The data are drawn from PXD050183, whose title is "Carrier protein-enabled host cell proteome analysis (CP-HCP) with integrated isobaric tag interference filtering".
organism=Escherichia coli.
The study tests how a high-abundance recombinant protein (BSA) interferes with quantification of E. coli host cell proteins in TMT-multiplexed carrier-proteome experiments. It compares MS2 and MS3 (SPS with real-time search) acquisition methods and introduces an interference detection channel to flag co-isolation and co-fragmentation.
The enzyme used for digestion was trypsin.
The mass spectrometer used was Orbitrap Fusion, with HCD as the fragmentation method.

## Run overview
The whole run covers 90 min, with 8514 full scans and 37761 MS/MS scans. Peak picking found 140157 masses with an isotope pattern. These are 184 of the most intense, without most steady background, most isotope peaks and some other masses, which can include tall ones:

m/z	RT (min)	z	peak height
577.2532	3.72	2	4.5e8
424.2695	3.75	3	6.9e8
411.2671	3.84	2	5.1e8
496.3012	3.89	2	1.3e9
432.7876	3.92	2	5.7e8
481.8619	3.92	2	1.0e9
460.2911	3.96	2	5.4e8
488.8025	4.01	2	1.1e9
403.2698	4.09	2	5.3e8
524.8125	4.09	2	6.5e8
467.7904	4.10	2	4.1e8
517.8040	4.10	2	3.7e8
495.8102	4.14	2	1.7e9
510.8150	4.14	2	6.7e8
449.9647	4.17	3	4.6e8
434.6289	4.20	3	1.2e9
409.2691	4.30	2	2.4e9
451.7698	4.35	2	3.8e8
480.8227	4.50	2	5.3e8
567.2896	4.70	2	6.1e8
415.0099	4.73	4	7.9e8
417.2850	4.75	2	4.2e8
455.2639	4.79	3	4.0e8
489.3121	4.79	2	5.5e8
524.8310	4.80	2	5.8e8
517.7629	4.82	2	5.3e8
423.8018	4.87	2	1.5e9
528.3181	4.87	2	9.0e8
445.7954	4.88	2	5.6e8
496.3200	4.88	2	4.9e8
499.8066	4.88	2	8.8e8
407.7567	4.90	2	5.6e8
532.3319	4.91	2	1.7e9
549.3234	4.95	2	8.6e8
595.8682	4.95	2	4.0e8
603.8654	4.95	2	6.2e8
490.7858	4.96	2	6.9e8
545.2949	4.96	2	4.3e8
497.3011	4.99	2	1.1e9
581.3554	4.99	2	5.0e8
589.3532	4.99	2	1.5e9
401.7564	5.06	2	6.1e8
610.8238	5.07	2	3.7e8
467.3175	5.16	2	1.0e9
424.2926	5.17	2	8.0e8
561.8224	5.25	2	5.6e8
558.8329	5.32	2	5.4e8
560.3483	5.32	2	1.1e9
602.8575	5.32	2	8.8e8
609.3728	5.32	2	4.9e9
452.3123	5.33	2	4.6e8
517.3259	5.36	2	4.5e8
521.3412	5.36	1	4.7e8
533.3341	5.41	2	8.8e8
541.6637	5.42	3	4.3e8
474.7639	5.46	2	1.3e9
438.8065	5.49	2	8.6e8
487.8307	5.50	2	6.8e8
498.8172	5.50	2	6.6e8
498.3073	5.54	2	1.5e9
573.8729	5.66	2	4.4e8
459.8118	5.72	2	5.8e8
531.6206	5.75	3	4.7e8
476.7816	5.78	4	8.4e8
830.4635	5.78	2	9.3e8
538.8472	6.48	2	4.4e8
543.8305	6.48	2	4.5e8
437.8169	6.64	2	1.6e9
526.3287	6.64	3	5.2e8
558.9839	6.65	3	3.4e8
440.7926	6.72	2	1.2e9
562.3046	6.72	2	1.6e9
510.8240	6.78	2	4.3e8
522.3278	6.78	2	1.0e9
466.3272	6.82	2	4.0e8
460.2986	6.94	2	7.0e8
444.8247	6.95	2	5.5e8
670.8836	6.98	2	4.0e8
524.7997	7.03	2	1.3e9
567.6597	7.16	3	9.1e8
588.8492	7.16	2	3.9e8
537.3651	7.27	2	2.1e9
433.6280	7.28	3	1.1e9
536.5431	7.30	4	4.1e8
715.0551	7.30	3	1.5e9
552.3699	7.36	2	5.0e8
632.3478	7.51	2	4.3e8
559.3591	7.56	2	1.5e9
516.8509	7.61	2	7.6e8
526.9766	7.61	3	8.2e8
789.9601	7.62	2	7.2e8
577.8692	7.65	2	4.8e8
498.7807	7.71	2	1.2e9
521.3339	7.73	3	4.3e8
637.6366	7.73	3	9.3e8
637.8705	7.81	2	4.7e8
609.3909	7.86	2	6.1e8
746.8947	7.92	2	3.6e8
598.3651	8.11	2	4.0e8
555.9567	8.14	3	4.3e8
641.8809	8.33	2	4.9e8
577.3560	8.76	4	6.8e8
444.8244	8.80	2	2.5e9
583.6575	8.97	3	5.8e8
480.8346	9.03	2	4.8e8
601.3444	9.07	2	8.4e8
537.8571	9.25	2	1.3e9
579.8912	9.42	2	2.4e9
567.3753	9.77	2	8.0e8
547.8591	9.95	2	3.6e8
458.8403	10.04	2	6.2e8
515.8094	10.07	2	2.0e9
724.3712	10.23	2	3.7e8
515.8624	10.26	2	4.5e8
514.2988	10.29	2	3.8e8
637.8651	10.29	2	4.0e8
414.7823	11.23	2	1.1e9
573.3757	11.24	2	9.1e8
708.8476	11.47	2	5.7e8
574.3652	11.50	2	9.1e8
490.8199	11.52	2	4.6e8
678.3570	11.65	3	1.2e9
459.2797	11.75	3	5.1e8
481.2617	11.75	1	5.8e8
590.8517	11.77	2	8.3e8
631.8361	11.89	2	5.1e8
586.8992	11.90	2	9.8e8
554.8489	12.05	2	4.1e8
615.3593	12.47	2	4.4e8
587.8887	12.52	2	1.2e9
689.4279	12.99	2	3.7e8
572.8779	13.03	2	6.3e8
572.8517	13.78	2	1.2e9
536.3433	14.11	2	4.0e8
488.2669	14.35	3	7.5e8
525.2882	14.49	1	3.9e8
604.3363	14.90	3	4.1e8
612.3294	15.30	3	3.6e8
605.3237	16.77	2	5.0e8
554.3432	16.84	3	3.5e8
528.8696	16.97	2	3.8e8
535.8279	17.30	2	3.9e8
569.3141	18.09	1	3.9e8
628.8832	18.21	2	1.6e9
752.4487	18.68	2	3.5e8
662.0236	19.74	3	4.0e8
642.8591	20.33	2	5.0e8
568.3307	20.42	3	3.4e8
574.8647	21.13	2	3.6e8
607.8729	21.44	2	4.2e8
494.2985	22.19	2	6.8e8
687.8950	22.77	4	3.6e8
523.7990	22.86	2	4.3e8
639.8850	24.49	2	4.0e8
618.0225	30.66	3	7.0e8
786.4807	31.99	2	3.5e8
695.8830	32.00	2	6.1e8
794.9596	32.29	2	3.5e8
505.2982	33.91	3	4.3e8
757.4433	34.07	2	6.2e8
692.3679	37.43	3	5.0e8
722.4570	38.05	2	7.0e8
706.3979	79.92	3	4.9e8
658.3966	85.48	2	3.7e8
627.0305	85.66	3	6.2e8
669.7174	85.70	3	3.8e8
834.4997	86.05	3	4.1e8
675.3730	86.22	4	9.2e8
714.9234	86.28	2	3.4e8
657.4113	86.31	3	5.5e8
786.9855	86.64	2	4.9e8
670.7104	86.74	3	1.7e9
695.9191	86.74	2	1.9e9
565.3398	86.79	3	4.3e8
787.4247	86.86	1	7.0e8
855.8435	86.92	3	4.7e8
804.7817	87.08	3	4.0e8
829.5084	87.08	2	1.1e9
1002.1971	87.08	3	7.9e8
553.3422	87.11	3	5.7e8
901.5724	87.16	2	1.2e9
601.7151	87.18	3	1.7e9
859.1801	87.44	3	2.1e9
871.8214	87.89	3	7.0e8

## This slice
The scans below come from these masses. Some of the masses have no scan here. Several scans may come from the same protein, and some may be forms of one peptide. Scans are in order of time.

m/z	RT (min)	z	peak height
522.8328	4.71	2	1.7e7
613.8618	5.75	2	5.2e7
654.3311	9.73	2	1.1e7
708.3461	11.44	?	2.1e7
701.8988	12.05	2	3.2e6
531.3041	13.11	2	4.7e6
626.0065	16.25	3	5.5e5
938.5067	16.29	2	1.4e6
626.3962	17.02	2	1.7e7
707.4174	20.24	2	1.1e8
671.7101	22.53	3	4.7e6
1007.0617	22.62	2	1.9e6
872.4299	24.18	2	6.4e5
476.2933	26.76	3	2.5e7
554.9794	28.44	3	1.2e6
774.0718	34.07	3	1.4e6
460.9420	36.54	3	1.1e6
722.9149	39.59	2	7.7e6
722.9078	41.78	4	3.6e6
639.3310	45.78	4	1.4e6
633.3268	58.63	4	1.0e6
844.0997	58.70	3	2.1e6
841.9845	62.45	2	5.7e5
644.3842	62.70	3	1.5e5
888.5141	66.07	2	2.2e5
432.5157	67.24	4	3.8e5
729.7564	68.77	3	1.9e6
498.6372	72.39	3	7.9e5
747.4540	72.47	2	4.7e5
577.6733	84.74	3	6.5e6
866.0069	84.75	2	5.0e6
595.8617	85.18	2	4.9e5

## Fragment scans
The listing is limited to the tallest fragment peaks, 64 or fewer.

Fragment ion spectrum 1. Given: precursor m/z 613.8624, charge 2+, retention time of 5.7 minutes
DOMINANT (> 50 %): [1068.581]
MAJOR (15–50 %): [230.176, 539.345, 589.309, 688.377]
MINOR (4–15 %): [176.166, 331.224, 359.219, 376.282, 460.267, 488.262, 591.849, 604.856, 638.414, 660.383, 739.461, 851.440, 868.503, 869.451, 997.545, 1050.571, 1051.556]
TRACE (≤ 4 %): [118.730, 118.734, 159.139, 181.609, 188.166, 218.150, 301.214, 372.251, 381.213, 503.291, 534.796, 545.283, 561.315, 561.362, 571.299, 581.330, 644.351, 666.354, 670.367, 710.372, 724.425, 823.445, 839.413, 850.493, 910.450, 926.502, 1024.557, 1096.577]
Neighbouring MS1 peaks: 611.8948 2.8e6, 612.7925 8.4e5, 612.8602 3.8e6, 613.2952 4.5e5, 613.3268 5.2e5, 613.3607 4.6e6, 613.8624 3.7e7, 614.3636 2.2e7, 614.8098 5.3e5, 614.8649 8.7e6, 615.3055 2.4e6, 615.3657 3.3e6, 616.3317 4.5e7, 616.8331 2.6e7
Peak identities: b1 301.214, b2 372.251, y1 376.282, b3 503.291, y3 561.362, precursor-18^2 604.856, b4 666.354, y4 724.425, a6 823.445, b6 851.440, y6 926.502
Best hit: (+229.16)-AAMYGQK(+229.16) [90%]
From: Glutathione reductase (gor, P06715)

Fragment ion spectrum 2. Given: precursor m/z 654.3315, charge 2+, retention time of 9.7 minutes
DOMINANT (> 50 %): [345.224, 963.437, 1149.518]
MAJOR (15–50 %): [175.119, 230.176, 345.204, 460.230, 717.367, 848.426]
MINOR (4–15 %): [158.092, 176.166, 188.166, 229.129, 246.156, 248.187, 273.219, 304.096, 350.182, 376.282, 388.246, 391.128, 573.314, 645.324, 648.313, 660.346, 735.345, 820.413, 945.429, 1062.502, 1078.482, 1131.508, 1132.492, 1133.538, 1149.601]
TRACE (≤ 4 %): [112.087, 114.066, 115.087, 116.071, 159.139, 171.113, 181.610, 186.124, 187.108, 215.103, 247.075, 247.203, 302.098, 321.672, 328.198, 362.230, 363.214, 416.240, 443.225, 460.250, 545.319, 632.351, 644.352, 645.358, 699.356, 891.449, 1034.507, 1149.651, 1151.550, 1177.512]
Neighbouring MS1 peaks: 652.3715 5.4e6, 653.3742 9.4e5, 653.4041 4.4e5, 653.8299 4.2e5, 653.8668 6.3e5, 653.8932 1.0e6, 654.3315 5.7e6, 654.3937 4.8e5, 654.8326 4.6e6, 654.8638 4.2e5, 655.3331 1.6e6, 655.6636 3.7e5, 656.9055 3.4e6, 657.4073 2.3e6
Peak identities: imm. R-17 112.087, y1-17 158.092, internal VA 171.113, y1 175.119, internal DV-28 187.108, internal DV 215.103, y2-17 229.129, y2 246.156, internal MD 247.075, internal GMD 304.096, y3-17 328.198, b1 345.204, y3 345.224, internal SGMD 391.128, y4-17 443.225, b2 460.230, y4 460.250, a3 545.319, b3 573.314, a4 632.351, precursor-18^2 645.324, y6 648.313, b4 660.346, b5-18 699.356, b5 717.367, y7 735.345, y8 848.426, b7-18 945.429, b7 963.437, a8 1034.507, b8 1062.502, b9 1133.538
Best hit: (+229.16)-DDLSGMDVAR [99%]
From: Bifunctional aspartokinase/homoserine dehydrogenase 1 (thrA, P00561)

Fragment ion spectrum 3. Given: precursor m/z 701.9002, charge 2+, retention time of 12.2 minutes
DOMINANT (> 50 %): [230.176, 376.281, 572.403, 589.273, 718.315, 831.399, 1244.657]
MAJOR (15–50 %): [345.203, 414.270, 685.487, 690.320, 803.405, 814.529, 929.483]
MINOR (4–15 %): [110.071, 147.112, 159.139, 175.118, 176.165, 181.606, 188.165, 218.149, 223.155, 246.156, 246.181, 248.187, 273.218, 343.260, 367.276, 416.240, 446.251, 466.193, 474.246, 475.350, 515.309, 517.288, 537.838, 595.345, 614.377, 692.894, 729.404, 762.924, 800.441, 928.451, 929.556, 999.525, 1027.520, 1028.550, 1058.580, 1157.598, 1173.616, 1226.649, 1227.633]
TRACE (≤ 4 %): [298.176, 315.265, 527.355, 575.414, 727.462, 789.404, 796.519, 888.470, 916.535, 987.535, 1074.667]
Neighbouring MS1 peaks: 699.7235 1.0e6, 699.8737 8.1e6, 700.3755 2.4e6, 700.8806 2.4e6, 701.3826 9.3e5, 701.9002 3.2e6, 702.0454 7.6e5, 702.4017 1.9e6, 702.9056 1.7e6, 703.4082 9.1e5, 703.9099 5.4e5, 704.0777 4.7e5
Peak identities: b1 345.203, y1 376.281, a2 446.251, b2 474.246, y2 475.350, y3 572.403, b3 589.273, y4 685.487, a4 690.320, precursor-18^2 692.894, b4 718.315, y5-18 796.519, a5 803.405, y5 814.529, b5 831.399, b6 928.451, y6 929.556, a7 999.525, b7 1027.520
Best hit: (+229.16)-DEDELPVK(+229.16) [99%]
From: Bifunctional aspartokinase/homoserine dehydrogenase 1 (thrA, P00561)

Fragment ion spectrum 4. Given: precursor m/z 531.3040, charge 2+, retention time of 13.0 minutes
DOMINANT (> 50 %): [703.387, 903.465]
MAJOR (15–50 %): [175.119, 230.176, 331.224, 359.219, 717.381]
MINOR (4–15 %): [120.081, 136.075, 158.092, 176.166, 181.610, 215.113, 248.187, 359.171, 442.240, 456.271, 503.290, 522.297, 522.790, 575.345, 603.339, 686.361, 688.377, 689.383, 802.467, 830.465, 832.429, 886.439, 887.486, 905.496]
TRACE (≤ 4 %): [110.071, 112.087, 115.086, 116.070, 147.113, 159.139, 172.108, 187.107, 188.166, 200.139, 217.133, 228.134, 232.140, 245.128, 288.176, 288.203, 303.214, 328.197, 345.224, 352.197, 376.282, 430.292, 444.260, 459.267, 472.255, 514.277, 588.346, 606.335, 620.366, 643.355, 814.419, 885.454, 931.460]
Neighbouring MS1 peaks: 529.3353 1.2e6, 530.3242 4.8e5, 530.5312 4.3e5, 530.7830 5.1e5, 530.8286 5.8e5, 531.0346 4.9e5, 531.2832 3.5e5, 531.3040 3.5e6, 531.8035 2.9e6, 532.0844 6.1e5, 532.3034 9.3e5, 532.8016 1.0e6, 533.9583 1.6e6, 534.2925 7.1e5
Peak identities: imm. R-17 112.087, imm. F 120.081, y1-17 158.092, y1 175.119, internal NL-28 200.139, y2-17 215.113, internal PF-28 217.133, internal NL 228.134, y2 232.140, internal PF 245.128, y3-17 328.197, y3 345.224, y6^2 352.197, internal PFN 359.171, y4-17 442.240, y4 459.267, internal PFNL 472.255, precursor-18^2 522.297, precursor-17^2 522.790, a3 575.345, b3 603.339, y5 606.335, y6-17 686.361, a4 689.383, y6 703.387, b4 717.381, a5 802.467, b5 830.465, b6 887.486
Best hit: (+229.16)-EPFNLGR [90%]
From: Bifunctional aspartokinase/homoserine dehydrogenase 1 (thrA, P00561)

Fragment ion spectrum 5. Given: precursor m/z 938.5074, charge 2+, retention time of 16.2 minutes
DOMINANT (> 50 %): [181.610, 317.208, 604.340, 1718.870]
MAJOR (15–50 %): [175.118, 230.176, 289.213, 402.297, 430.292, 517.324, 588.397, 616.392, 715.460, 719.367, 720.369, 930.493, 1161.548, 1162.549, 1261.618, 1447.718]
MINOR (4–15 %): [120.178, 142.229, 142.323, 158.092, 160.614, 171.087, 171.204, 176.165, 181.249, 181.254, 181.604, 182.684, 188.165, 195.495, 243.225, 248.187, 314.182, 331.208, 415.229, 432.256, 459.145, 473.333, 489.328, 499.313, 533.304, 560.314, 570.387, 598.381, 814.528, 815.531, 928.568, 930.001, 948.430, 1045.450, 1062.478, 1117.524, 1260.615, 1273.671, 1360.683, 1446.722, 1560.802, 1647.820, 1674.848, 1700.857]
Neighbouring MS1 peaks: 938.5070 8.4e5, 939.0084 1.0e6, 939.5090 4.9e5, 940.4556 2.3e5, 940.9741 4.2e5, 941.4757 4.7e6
Peak identities: y1-17 158.092, y1 175.118, y3-17 314.182, b1 317.208, y3 331.208, a2 402.297, y4-17 415.229, b2 430.292, y4 432.256, internal NNDD 459.145, a3 489.328, b3-18 499.313, b3 517.324, y5 533.304, b4-18 598.381, y6 604.340, b4 616.392, b5 715.460, y7 719.367, b6 814.528, b7 928.568, precursor-17^2 930.001, y9 948.430, y10-17 1045.450, y10 1062.478, y11 1161.548, y11 iso1 1162.549, y12 1260.615, y14 1446.722
Best hit: (+229.16)-SISVVVNNDDATTGVR [99%]
From: Bifunctional aspartokinase/homoserine dehydrogenase 1 (thrA, P00561)

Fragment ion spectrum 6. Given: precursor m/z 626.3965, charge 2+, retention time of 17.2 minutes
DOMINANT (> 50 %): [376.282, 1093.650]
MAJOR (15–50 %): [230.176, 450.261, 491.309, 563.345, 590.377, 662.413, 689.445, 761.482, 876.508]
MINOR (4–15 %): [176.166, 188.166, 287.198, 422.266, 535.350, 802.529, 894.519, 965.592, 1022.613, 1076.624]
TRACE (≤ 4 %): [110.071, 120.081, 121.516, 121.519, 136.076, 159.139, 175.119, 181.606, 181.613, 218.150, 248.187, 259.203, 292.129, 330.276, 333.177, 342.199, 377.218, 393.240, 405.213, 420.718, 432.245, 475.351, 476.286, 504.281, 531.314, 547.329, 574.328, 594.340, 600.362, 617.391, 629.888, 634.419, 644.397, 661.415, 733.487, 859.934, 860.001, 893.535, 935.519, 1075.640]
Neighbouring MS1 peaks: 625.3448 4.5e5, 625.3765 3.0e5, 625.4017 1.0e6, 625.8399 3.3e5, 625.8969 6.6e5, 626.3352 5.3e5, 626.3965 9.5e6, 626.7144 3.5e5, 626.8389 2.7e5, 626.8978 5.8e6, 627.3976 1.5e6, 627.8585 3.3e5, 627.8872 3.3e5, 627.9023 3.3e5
Peak identities: imm. Y 136.076, a1 259.203, b1 287.198, y1 376.282, a2 422.266, b2-18 432.245, b2 450.261, y2 491.309, a3 535.350, b3 563.345, y3 590.377, precursor-18^2 617.391, a4 634.419, b4-18 644.397, b4 662.413, y4 689.445, a5 733.487, b5 761.482, y5 802.529, b6 876.508, y6 965.592
Best hit: (+229.16)-GYIVVDK(+229.16) [99%]
From: Glutathione reductase (gor, P06715)

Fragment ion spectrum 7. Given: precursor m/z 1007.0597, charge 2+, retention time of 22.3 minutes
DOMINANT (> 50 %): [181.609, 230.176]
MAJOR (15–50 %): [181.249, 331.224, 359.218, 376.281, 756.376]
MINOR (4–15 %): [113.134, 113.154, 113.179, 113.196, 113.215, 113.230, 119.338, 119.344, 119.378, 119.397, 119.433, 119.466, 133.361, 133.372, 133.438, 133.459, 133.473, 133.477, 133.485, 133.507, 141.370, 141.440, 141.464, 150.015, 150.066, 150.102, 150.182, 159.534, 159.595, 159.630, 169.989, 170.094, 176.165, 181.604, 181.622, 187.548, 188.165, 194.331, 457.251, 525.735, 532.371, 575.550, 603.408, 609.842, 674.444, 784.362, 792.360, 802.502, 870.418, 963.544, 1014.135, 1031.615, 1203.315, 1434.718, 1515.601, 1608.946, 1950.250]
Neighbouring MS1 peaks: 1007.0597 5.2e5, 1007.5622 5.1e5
Peak identities: a1 331.224, b1 359.218, y1 376.281, y3 532.371, y4 603.408, y5 674.444, b5 756.376, b6 870.418
Best hit: (+229.16)-EPANDNINLEAAGVK(+229.16) [99%]
From: Glutathione reductase (gor, P06715)

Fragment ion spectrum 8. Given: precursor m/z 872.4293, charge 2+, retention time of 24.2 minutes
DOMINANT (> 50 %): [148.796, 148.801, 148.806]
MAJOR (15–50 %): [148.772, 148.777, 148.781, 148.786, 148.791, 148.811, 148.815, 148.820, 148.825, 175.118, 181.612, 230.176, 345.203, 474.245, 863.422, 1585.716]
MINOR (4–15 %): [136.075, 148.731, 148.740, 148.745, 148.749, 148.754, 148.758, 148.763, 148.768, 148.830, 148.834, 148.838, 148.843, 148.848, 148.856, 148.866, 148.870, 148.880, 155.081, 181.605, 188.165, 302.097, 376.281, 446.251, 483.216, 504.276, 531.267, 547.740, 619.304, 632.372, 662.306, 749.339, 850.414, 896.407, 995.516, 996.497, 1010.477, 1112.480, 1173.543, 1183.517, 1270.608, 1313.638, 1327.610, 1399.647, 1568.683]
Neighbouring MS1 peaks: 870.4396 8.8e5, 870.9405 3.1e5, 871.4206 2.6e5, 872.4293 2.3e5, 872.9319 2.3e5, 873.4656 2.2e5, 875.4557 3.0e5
Peak identities: y1 175.118, b1 345.203, a2 446.251, b2 474.245, b3 531.267, y6 632.372, b4 662.306, b5 749.339, precursor-18^2 863.422, b6 896.407, y9 995.516, b8 1112.480, b9 1183.517, y12 1270.608, y13 1399.647
Best hit: (+229.16)-DEGMSFSEATTLAR [99%]
From: Bifunctional aspartokinase/homoserine dehydrogenase 1 (thrA, P00561)

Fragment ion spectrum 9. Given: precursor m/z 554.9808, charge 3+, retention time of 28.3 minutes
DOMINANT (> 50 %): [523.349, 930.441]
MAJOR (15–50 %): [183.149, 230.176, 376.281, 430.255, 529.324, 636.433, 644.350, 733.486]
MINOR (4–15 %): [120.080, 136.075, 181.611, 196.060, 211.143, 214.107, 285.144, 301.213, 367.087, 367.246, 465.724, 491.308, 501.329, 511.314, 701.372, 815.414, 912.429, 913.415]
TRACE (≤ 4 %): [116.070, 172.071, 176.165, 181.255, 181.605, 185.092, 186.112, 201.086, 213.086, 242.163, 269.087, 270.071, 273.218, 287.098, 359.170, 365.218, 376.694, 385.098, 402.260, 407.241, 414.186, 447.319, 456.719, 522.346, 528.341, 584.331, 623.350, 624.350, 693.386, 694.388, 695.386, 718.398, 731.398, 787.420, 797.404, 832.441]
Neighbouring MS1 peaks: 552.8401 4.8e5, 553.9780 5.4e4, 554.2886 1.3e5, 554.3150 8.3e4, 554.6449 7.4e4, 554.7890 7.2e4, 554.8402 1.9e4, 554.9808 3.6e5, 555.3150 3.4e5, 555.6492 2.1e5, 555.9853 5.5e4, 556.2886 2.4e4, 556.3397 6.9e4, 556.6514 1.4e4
Peak identities: imm. F 120.080, internal GN 172.071, a1 273.218, b1 301.213, y4^2 367.246, y1 376.281, a2 402.260, b2 430.255, a3 501.329, b3-18 511.314, y2 523.349, b3 529.324, y3 636.433, b4 644.350, b5 701.372, y4 733.486, a6 787.420, b6-18 797.404, b6 815.414, b7-18 912.429, b7-17 913.415, b7 930.441
Best hit: (+229.16)-AEVDGNDPLFK(+229.16) [99%]
From: Bifunctional aspartokinase/homoserine dehydrogenase 1 (thrA, P00561)

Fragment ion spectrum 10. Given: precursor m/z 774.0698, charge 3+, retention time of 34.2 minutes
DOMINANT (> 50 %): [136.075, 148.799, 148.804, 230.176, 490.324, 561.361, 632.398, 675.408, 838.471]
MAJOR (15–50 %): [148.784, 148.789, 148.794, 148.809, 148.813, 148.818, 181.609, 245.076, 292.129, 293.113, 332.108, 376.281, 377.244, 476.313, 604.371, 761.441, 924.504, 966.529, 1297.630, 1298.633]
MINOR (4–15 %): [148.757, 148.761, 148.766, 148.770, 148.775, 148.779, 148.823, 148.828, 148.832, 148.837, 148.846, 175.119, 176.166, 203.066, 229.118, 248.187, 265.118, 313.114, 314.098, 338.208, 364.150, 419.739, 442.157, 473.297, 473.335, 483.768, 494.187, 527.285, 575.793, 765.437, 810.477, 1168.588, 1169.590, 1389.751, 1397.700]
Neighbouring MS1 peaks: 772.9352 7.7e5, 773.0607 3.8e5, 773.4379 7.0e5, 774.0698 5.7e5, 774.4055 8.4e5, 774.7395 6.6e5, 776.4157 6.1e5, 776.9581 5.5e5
Peak identities: imm. Y 136.075, internal SD 203.066, internal YQ 292.129, y1 376.281, b1 377.244, y2-17 473.297, b2 476.313, y2 490.324, y3 561.361, b3 604.371, y4 632.398, b4 675.408, y5 761.441, a5 810.477, b5 838.471, y6 924.504, b6 966.529, b8 1168.588, b8 iso1 1169.590, b9 1297.630, b9 iso1 1298.633
Best hit: (+229.16)-FVQAYQSDEVYEAANK(+229.16) [99%]
From: D-methionine-binding lipoprotein MetQ (metQ, Q8X8V9)

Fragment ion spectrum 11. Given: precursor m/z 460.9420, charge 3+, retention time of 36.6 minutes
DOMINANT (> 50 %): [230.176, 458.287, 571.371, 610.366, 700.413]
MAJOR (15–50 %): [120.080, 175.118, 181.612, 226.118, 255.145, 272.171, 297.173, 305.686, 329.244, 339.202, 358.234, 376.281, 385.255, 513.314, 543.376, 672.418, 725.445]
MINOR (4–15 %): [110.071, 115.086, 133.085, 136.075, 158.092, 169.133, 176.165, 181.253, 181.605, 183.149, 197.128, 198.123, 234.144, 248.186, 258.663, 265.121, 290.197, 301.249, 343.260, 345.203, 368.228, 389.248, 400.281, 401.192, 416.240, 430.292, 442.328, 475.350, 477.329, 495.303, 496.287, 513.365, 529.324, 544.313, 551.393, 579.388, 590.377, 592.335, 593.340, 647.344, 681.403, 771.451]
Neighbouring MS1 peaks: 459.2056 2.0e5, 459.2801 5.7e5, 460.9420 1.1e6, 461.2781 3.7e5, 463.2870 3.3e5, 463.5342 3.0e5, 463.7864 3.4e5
Peak identities: y1-17 158.092, y1 175.118, internal PQ-28 198.123, internal PQ 226.118, y2-17 255.145, y2 272.171, y5-17^2 297.173, y5^2 305.686, internal PQL 339.202, y3-17 368.228, y3 385.255, y4-18 495.303, y4-17 496.287, y4 513.314, a3 543.376, b3 571.371, y5-17 593.340, y5 610.366, y6 681.403, b4 700.413, b5 771.451
Best hit: (+229.16)-VELEAPQLPR [99%]
From: D-methionine-binding lipoprotein MetQ (metQ, Q8X8V9)

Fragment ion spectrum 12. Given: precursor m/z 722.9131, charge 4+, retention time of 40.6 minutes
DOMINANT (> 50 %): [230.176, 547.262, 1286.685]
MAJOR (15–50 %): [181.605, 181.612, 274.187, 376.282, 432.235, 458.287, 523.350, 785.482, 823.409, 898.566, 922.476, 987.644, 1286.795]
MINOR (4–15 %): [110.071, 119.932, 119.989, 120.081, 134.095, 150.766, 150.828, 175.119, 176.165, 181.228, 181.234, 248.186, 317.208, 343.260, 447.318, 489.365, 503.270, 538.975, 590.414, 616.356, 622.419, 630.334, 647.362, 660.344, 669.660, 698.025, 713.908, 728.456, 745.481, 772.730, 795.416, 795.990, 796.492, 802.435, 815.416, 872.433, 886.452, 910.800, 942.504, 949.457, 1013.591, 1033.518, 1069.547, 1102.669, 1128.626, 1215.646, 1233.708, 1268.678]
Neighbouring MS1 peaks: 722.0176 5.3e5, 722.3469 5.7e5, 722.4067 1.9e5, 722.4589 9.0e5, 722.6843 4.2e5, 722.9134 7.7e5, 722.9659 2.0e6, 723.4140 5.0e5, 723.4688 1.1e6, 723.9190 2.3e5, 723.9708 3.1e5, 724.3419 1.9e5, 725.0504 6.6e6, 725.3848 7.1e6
Peak identities: imm. H 110.071, imm. F 120.081, y1 376.282, y2 489.365, b4 630.334, y4-17 728.456, y4 745.481, y9^2 795.990, y9^2 iso1 796.492, b6 815.416, b7 886.452, b8 1033.518, y8 1233.708
Best hit: (+229.16)-GDIDANAFQHK(+229.16)PYLDQQLK(+229.16) [90%]
From: D-methionine-binding lipoprotein MetQ (metQ, Q8X8V9)

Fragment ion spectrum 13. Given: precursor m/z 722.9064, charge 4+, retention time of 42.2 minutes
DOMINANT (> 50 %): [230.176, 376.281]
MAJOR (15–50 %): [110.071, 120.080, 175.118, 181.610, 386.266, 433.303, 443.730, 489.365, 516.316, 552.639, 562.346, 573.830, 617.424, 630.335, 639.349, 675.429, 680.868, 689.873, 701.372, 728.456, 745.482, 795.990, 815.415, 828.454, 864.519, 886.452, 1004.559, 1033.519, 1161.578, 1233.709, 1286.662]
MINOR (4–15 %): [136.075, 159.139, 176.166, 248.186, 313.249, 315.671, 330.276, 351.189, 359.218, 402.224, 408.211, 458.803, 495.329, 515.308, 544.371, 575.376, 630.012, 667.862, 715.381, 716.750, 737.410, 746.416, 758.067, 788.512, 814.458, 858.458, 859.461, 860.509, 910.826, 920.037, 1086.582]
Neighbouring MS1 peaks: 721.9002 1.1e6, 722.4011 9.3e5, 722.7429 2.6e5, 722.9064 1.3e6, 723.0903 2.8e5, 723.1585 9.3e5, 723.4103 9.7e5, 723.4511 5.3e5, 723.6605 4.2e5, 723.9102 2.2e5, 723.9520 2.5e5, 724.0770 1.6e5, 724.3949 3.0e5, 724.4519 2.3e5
Same precursor as scan 12, but 2 min later. Recurring here: scan 12's b6, b7, b8, y1, y2, y4, y8 and y9^2.
Peak identities: imm. H 110.071, imm. F 120.080, imm. Y 136.075, y1 376.281, b2 402.224, y2 489.365, internal HK(+229.16) 495.329, b3 515.308, b11^3 552.639, y3 617.424, b4 630.335, b13^3 639.349, b5 701.372, b15^3 715.381, y4-17 728.456, y4 745.482, b16^3 758.067, y9^2 795.990, b6 815.415, b11^2 828.454, a7 858.458, a7 iso1 859.461, y5 860.509, y10^2 864.519, b7 886.452, y11-17^2 920.037, b8 1033.519, b9 1161.578, y8 1233.709
Best hit: (+229.16)-GDIDANAFQHK(+229.16)PYLDQQLK(+229.16) [99%]
From: D-methionine-binding lipoprotein MetQ (metQ, Q8X8V9)

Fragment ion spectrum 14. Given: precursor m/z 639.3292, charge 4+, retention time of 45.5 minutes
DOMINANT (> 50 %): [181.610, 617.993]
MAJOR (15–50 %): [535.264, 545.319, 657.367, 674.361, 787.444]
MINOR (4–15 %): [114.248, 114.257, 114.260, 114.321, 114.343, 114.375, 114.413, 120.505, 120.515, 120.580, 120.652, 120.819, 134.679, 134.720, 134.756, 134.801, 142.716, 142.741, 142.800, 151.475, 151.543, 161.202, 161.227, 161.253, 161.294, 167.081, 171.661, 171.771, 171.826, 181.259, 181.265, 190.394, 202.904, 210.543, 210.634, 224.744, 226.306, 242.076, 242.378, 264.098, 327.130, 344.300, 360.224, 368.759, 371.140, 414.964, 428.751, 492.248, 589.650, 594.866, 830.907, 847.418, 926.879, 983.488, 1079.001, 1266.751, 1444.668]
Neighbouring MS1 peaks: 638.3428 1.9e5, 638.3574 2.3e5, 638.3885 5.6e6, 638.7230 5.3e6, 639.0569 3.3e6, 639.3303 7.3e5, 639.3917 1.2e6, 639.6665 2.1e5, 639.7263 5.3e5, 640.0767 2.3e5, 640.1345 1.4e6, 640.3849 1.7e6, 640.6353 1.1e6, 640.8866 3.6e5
Peak identities: y9^2 492.248, b3 545.319, y6 657.367, b4 674.361, b5 787.444, y9 983.488
Best hit: (+229.16)-SLDELQDGSQVAVPNDPTNLGR [60%]
From: D-methionine-binding lipoprotein MetQ (metQ, Q8X8V9), if the peptide is right

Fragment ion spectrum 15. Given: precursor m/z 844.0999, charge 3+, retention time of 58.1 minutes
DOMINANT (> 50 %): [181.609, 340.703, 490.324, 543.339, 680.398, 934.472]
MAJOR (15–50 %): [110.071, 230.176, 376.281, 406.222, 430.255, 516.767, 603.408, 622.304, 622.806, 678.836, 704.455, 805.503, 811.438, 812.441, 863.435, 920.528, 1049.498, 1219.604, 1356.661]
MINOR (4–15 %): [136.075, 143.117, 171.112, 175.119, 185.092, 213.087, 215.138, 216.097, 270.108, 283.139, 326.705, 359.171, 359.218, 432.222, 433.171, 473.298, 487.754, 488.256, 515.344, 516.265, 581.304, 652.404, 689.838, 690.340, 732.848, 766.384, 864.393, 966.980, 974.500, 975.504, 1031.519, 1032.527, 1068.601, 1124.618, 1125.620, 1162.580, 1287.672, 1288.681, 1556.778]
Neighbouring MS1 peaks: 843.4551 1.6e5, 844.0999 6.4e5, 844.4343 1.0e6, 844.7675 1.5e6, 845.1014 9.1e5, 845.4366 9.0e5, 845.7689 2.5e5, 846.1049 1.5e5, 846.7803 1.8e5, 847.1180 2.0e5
Peak identities: imm. H 110.071, imm. Y 136.075, internal PD-28 185.092, internal PD 213.087, internal TI 215.138, internal GPD 270.108, b4^2 340.703, b1 359.218, y1 376.281, b5^2 406.222, b2 430.255, internal YGPD 433.171, y2-17 473.298, b6^2 487.754, y2 490.324, a3 515.344, b7^2 516.265, b3 543.339, y3 603.408, b9^2 622.304, a4 652.404, b4 680.398, y4 704.455, y5 805.503, b5 811.438, b5 iso1 812.441, y6 920.528, b6 974.500, b6 iso1 975.504, b7 1031.519, b7 iso1 1032.527, y8 1124.618, y8 iso1 1125.620, y9 1287.672, y9 iso1 1288.681, y12 1556.778
Best hit: (+229.16)-EAIHMYGPDYGFDTTINK(+229.16) [99%]
From: Glutathione reductase (gor, P06715)

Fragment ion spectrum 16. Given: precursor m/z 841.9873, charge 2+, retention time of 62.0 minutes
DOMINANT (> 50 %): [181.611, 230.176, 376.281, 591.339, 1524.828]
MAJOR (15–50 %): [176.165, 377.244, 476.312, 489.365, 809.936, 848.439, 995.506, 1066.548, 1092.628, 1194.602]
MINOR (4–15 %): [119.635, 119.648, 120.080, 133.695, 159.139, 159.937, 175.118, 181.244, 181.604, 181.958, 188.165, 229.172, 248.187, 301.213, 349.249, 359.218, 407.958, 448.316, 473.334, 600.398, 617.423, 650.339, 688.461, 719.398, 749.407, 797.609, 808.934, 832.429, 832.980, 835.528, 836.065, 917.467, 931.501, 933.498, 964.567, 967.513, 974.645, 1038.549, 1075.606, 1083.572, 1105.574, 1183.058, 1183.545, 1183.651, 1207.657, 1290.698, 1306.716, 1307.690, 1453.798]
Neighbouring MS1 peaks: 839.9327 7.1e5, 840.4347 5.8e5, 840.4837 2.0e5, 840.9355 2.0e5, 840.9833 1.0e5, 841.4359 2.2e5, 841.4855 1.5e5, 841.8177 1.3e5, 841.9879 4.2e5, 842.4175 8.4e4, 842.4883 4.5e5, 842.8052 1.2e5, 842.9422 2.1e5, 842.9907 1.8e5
Peak identities: imm. F 120.080, a1 349.249, y1 376.281, b1 377.244, a2 448.316, b2 476.312, y2 489.365, b3 591.339, y3-17 600.398, y3 617.423, y4 688.461, b4 719.398, precursor-18^2 832.980, y5 835.528, b5 848.439, y6 964.567, a6 967.513, b6 995.506, a7 1038.549, b7 1066.548, y7-17 1075.606, y7 1092.628, b8 1194.602, y8 1207.657, y9 1306.716, b9 1307.690
Best hit: (+229.16)-FVDQEFAQIK(+229.16) [99%]
From: Bifunctional aspartokinase/homoserine dehydrogenase 1 (thrA, P00561)

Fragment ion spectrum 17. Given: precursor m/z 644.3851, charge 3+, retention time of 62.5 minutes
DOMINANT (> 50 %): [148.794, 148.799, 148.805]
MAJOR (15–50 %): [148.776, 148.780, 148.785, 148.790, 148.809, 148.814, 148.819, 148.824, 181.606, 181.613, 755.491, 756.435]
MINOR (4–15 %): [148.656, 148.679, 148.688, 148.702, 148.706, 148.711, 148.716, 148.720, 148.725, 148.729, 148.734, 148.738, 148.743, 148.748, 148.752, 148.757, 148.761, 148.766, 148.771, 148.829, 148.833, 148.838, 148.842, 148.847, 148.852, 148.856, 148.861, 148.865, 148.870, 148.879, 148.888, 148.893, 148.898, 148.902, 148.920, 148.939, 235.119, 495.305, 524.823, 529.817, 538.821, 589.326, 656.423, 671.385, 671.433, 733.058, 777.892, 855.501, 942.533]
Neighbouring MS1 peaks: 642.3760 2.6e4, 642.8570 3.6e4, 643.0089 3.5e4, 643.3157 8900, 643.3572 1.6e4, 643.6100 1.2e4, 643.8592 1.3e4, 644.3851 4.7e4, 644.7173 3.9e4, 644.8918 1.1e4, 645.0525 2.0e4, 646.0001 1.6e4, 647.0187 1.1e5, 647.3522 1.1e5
Peak identities: b7^2 495.305, b8-18^2 529.817, b8^2 538.821, b4 656.423, b5 755.491, y7 756.435, y8 855.501, y9 942.533
Best hit: (+229.16)-LLAEVPHSVPAVTVNR [40%]
From: 3-ketoacyl-CoA thiolase (fadA, Q8X8J4), if the peptide is right

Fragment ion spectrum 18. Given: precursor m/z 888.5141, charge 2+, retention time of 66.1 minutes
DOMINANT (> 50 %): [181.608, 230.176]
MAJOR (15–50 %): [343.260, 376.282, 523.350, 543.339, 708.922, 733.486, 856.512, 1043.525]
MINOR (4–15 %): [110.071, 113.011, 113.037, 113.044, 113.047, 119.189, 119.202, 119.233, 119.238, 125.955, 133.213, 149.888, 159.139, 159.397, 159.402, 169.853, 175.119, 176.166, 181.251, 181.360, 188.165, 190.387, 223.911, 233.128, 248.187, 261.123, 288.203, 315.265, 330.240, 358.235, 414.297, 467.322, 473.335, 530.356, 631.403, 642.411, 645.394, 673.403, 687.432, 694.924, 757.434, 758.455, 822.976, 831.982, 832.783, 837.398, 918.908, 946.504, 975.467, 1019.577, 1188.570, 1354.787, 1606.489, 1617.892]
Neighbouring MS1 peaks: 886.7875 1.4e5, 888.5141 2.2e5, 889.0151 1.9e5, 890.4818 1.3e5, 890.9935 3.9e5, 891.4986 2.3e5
Relative to scan 9, this peptide measures about 113.09 Da heavier. Shared peaks include scan 9's y1, y2 and y4. Moved by the same mass: that scan's b1 to 414.297 (b2 here), b2 to 543.339 (b3 here), b3 to 642.411 (b4 here), b4 to 757.434 (b5 here), b7 to 1043.525 (b8 here).
Peak identities: a1 315.265, b1 343.260, y1 376.282, b2 414.297, y2 523.350, b3 543.339, b4 642.411, y4 733.486, b5 757.434, y7 1019.577, b8 1043.525
Best hit: (+229.16)-IAEVDGNDPLFK(+229.16) [99%]
From: Bifunctional aspartokinase/homoserine dehydrogenase 1 (thrA, P00561)

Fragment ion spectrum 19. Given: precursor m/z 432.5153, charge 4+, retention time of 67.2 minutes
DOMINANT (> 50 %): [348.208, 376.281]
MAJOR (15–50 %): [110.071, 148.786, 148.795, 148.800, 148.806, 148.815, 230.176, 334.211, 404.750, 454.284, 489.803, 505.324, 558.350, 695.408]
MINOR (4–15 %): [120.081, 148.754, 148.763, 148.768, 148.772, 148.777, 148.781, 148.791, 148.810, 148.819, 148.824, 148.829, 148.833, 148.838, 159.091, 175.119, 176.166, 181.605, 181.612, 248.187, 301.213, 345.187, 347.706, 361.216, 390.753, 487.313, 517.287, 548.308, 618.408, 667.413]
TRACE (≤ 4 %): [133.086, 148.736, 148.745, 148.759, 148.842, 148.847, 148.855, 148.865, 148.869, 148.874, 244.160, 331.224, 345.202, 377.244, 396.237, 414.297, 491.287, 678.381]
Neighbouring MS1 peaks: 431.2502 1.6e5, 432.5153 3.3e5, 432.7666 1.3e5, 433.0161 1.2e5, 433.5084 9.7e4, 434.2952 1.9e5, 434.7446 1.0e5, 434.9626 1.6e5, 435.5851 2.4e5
Peak identities: imm. H 110.071, y2-18^2 244.160, b4^2 348.208, y1 376.281, b5-17^2 396.237, b5^2 404.750, b6^2 454.284, y2-18 487.313, b7^2 489.803, y2 505.324, b3 558.350, y3 618.408, a4 667.413, b4-17 678.381, b4 695.408
Best hit: (+229.16)-ITNHLVAMIEK(+229.16) [99%]
From: Bifunctional aspartokinase/homoserine dehydrogenase 1 (thrA, P00561)

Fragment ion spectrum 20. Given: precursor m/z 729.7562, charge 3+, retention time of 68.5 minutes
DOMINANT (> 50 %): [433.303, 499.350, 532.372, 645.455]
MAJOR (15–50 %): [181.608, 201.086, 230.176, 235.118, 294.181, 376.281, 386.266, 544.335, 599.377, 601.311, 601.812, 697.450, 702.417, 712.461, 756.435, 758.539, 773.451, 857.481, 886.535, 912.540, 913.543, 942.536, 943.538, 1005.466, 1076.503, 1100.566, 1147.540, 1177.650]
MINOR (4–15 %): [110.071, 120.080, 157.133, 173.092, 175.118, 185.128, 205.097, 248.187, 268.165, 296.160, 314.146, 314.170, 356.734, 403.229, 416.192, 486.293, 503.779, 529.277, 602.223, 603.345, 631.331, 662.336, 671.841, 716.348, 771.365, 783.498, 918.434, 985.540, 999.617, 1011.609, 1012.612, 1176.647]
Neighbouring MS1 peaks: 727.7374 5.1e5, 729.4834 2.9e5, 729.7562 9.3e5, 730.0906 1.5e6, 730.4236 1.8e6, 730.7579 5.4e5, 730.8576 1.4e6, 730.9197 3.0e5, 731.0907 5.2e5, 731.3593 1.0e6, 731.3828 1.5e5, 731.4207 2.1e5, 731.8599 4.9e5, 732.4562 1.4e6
Peak identities: imm. H 110.071, y1 175.118, b3 486.293, b4 599.377, b5 712.461, y7 756.435, b6 783.498, b7 912.540, b7 iso1 913.543, y9 942.536, y9 iso1 943.538, b8 1011.609, y11 1176.647
Best hit: (+229.16)-NAALLAEVPHSVPAVTVNR [90%]
From: 3-ketoacyl-CoA thiolase (fadA, Q8X8J4)

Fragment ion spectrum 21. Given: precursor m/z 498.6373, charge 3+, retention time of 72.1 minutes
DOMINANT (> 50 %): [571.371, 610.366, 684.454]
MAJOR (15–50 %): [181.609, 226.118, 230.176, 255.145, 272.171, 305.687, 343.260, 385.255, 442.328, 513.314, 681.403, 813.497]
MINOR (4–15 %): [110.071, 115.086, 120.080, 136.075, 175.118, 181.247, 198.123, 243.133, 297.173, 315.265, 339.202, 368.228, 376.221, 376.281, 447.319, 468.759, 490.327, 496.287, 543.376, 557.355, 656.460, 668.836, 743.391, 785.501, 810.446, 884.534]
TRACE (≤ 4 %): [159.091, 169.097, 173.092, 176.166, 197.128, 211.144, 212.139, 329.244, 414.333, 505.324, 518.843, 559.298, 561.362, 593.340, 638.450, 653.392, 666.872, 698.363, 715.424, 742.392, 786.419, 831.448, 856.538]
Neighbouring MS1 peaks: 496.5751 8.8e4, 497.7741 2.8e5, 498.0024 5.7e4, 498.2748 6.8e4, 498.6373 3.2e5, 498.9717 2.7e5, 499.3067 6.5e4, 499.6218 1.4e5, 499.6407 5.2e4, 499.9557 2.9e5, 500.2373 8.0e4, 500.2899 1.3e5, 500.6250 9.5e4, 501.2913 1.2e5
Relative to scan 11, this peptide measures about 113.09 Da heavier. The peaks in common include scan 11's y1, y2, y3, y4, y5, y5^2 and y6. Shifted by that mass: scan 11's b3 to 684.454 (b4 here), b4 to 813.497 (b5 here), b5 to 884.534 (b6 here).
Peak identities: internal AP 169.097, y1 175.118, internal PQ-28 198.123, internal LP 211.144, internal PQ 226.118, internal EL 243.133, y2-17 255.145, y2 272.171, y5-17^2 297.173, y5^2 305.687, internal PQL 339.202, y3-17 368.228, y3 385.255, y4-17 496.287, y4 513.314, y5-17 593.340, y5 610.366, y6 681.403, b4 684.454, a5 785.501, y7 810.446, b5 813.497, a6 856.538, b6 884.534
Best hit: (+229.16)-IVELEAPQLPR [99%]
From: D-methionine-binding lipoprotein MetQ (metQ, Q8X8V9)

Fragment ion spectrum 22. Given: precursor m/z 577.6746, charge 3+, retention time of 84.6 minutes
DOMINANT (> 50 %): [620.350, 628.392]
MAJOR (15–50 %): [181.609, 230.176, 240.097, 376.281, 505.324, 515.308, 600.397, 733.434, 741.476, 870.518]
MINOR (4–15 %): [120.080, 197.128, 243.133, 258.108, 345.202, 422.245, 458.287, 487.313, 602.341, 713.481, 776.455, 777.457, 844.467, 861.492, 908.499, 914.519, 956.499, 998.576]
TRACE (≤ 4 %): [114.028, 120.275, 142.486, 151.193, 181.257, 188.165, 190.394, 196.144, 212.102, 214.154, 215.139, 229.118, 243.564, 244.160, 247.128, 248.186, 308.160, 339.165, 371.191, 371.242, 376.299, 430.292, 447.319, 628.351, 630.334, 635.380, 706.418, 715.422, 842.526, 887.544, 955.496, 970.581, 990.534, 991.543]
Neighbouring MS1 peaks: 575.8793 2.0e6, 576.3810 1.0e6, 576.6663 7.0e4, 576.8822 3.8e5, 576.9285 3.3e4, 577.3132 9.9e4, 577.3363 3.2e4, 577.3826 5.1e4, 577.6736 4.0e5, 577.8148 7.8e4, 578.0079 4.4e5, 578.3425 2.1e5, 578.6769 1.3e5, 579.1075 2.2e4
Peak identities: y2-18^2 244.160, b1 345.202, y1 376.281, y5-18^2 422.245, a2 430.292, b2 458.287, a3 487.313, y2 505.324, b3 515.308, a4 600.397, y3-18 602.341, y3 620.350, b4 628.392, a5 713.481, y4-18 715.422, y4 733.434, b5 741.476, a6 842.526, y5-17 844.467, y5 861.492, b6 870.518, a7 970.581, y6 990.534, b7 998.576
Best hit: (+229.16)-DLGLIEQIDEK(+229.16) [99%]
From: 3-ketoacyl-CoA thiolase (fadA, Q8X8J4)

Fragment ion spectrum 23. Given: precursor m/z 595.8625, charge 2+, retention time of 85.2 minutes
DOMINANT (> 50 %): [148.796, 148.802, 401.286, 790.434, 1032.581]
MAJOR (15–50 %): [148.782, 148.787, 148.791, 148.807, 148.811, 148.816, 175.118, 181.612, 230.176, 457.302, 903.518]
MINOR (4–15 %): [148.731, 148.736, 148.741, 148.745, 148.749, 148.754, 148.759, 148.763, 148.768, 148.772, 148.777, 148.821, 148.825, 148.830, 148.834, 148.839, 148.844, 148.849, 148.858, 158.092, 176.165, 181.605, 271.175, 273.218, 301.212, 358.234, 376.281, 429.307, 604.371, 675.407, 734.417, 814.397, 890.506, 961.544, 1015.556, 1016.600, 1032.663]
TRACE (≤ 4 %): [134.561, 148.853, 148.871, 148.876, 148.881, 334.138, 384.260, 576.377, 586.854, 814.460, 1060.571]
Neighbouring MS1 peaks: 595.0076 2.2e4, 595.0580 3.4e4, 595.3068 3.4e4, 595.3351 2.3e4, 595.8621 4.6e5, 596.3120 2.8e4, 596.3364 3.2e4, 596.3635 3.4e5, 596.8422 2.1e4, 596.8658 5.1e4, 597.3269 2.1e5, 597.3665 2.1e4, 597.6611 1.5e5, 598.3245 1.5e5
Peak identities: y1-17 158.092, y1 175.118, y2-17 271.175, a1 273.218, b1 301.212, b2 358.234, y3-17 384.260, y3 401.286, a3 429.307, b3 457.302, a4 576.377, precursor-18^2 586.854, b4 604.371, b5 675.407, y6 734.417, b6 790.434, y8 890.506, b7 903.518, b8 1016.600
Best hit: (+229.16)-AGVFADLLR [99%]
From: Bifunctional aspartokinase/homoserine dehydrogenase 1 (thrA, P00561)

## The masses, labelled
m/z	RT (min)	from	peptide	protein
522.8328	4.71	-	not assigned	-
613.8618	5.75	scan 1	(+229.16)-AAMYGQK(+229.16)	gor
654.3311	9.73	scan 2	(+229.16)-DDLSGMDVAR	thrA
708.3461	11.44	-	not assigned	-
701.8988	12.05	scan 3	(+229.16)-DEDELPVK(+229.16)	thrA
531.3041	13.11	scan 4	(+229.16)-EPFNLGR	thrA
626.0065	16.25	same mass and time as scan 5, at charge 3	(+229.16)-SISVVVNNDDATTGVR	thrA
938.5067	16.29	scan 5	(+229.16)-SISVVVNNDDATTGVR	thrA
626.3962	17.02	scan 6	(+229.16)-GYIVVDK(+229.16)	gor
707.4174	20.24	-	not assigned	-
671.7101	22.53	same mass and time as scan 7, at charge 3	(+229.16)-EPANDNINLEAAGVK(+229.16)	gor
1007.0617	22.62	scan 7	(+229.16)-EPANDNINLEAAGVK(+229.16)	gor
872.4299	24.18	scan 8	(+229.16)-DEGMSFSEATTLAR	thrA
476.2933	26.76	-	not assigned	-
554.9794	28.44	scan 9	(+229.16)-AEVDGNDPLFK(+229.16)	thrA
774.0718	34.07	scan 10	(+229.16)-FVQAYQSDEVYEAANK(+229.16)	metQ
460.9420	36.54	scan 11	(+229.16)-VELEAPQLPR	metQ
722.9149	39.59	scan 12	(+229.16)-GDIDANAFQHK(+229.16)PYLDQQLK(+229.16)	metQ
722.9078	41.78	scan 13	(+229.16)-GDIDANAFQHK(+229.16)PYLDQQLK(+229.16)	metQ
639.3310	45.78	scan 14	(+229.16)-SLDELQDGSQVAVPNDPTNLGR (uncertain)	metQ, if the peptide is right
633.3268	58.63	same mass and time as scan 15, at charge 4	(+229.16)-EAIHMYGPDYGFDTTINK(+229.16)	gor
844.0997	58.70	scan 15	(+229.16)-EAIHMYGPDYGFDTTINK(+229.16)	gor
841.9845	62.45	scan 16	(+229.16)-FVDQEFAQIK(+229.16)	thrA
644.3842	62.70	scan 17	(+229.16)-LLAEVPHSVPAVTVNR (only a guess)	fadA, if the peptide is right
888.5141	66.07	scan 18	(+229.16)-IAEVDGNDPLFK(+229.16)	thrA
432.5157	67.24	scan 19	(+229.16)-ITNHLVAMIEK(+229.16)	thrA
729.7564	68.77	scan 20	(+229.16)-NAALLAEVPHSVPAVTVNR	fadA
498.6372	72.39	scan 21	(+229.16)-IVELEAPQLPR	metQ
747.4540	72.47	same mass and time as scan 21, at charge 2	(+229.16)-IVELEAPQLPR	metQ
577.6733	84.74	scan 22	(+229.16)-DLGLIEQIDEK(+229.16)	fadA
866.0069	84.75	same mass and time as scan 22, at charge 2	(+229.16)-DLGLIEQIDEK(+229.16)	fadA
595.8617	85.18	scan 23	(+229.16)-AGVFADLLR	thrA

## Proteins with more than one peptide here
- Scans 1, 6, 7 and 15: 4 peptides of Glutathione reductase (gor, P06715). These scans cover residues 23-29, 61-78, 264-278 and 283-289 of its 450 residues.
- Scans 2, 3, 4, 5, 8, 9, 16, 18, 19 and 23: 10 peptides of Bifunctional aspartokinase/homoserine dehydrogenase 1 (thrA, P00561). These scans cover residues 43-53, 93-102, 300-307, 438-453, 530-536, 648-661, 672-681, 759-770 and 804-812 of its 820 residues.
- Scans 10, 11, 12, 13 and 21: 4 peptides of D-methionine-binding lipoprotein MetQ (metQ, Q8X8V9). These scans cover residues 79-97, 179-189 and 246-261 of its 271 residues. Scan 14 may belong here too.
- Scans 20 and 22: 2 peptides of 3-ketoacyl-CoA thiolase (fadA, Q8X8J4). These scans cover residues 71-89 and 321-331 of its 387 residues. Scan 17 may belong here too.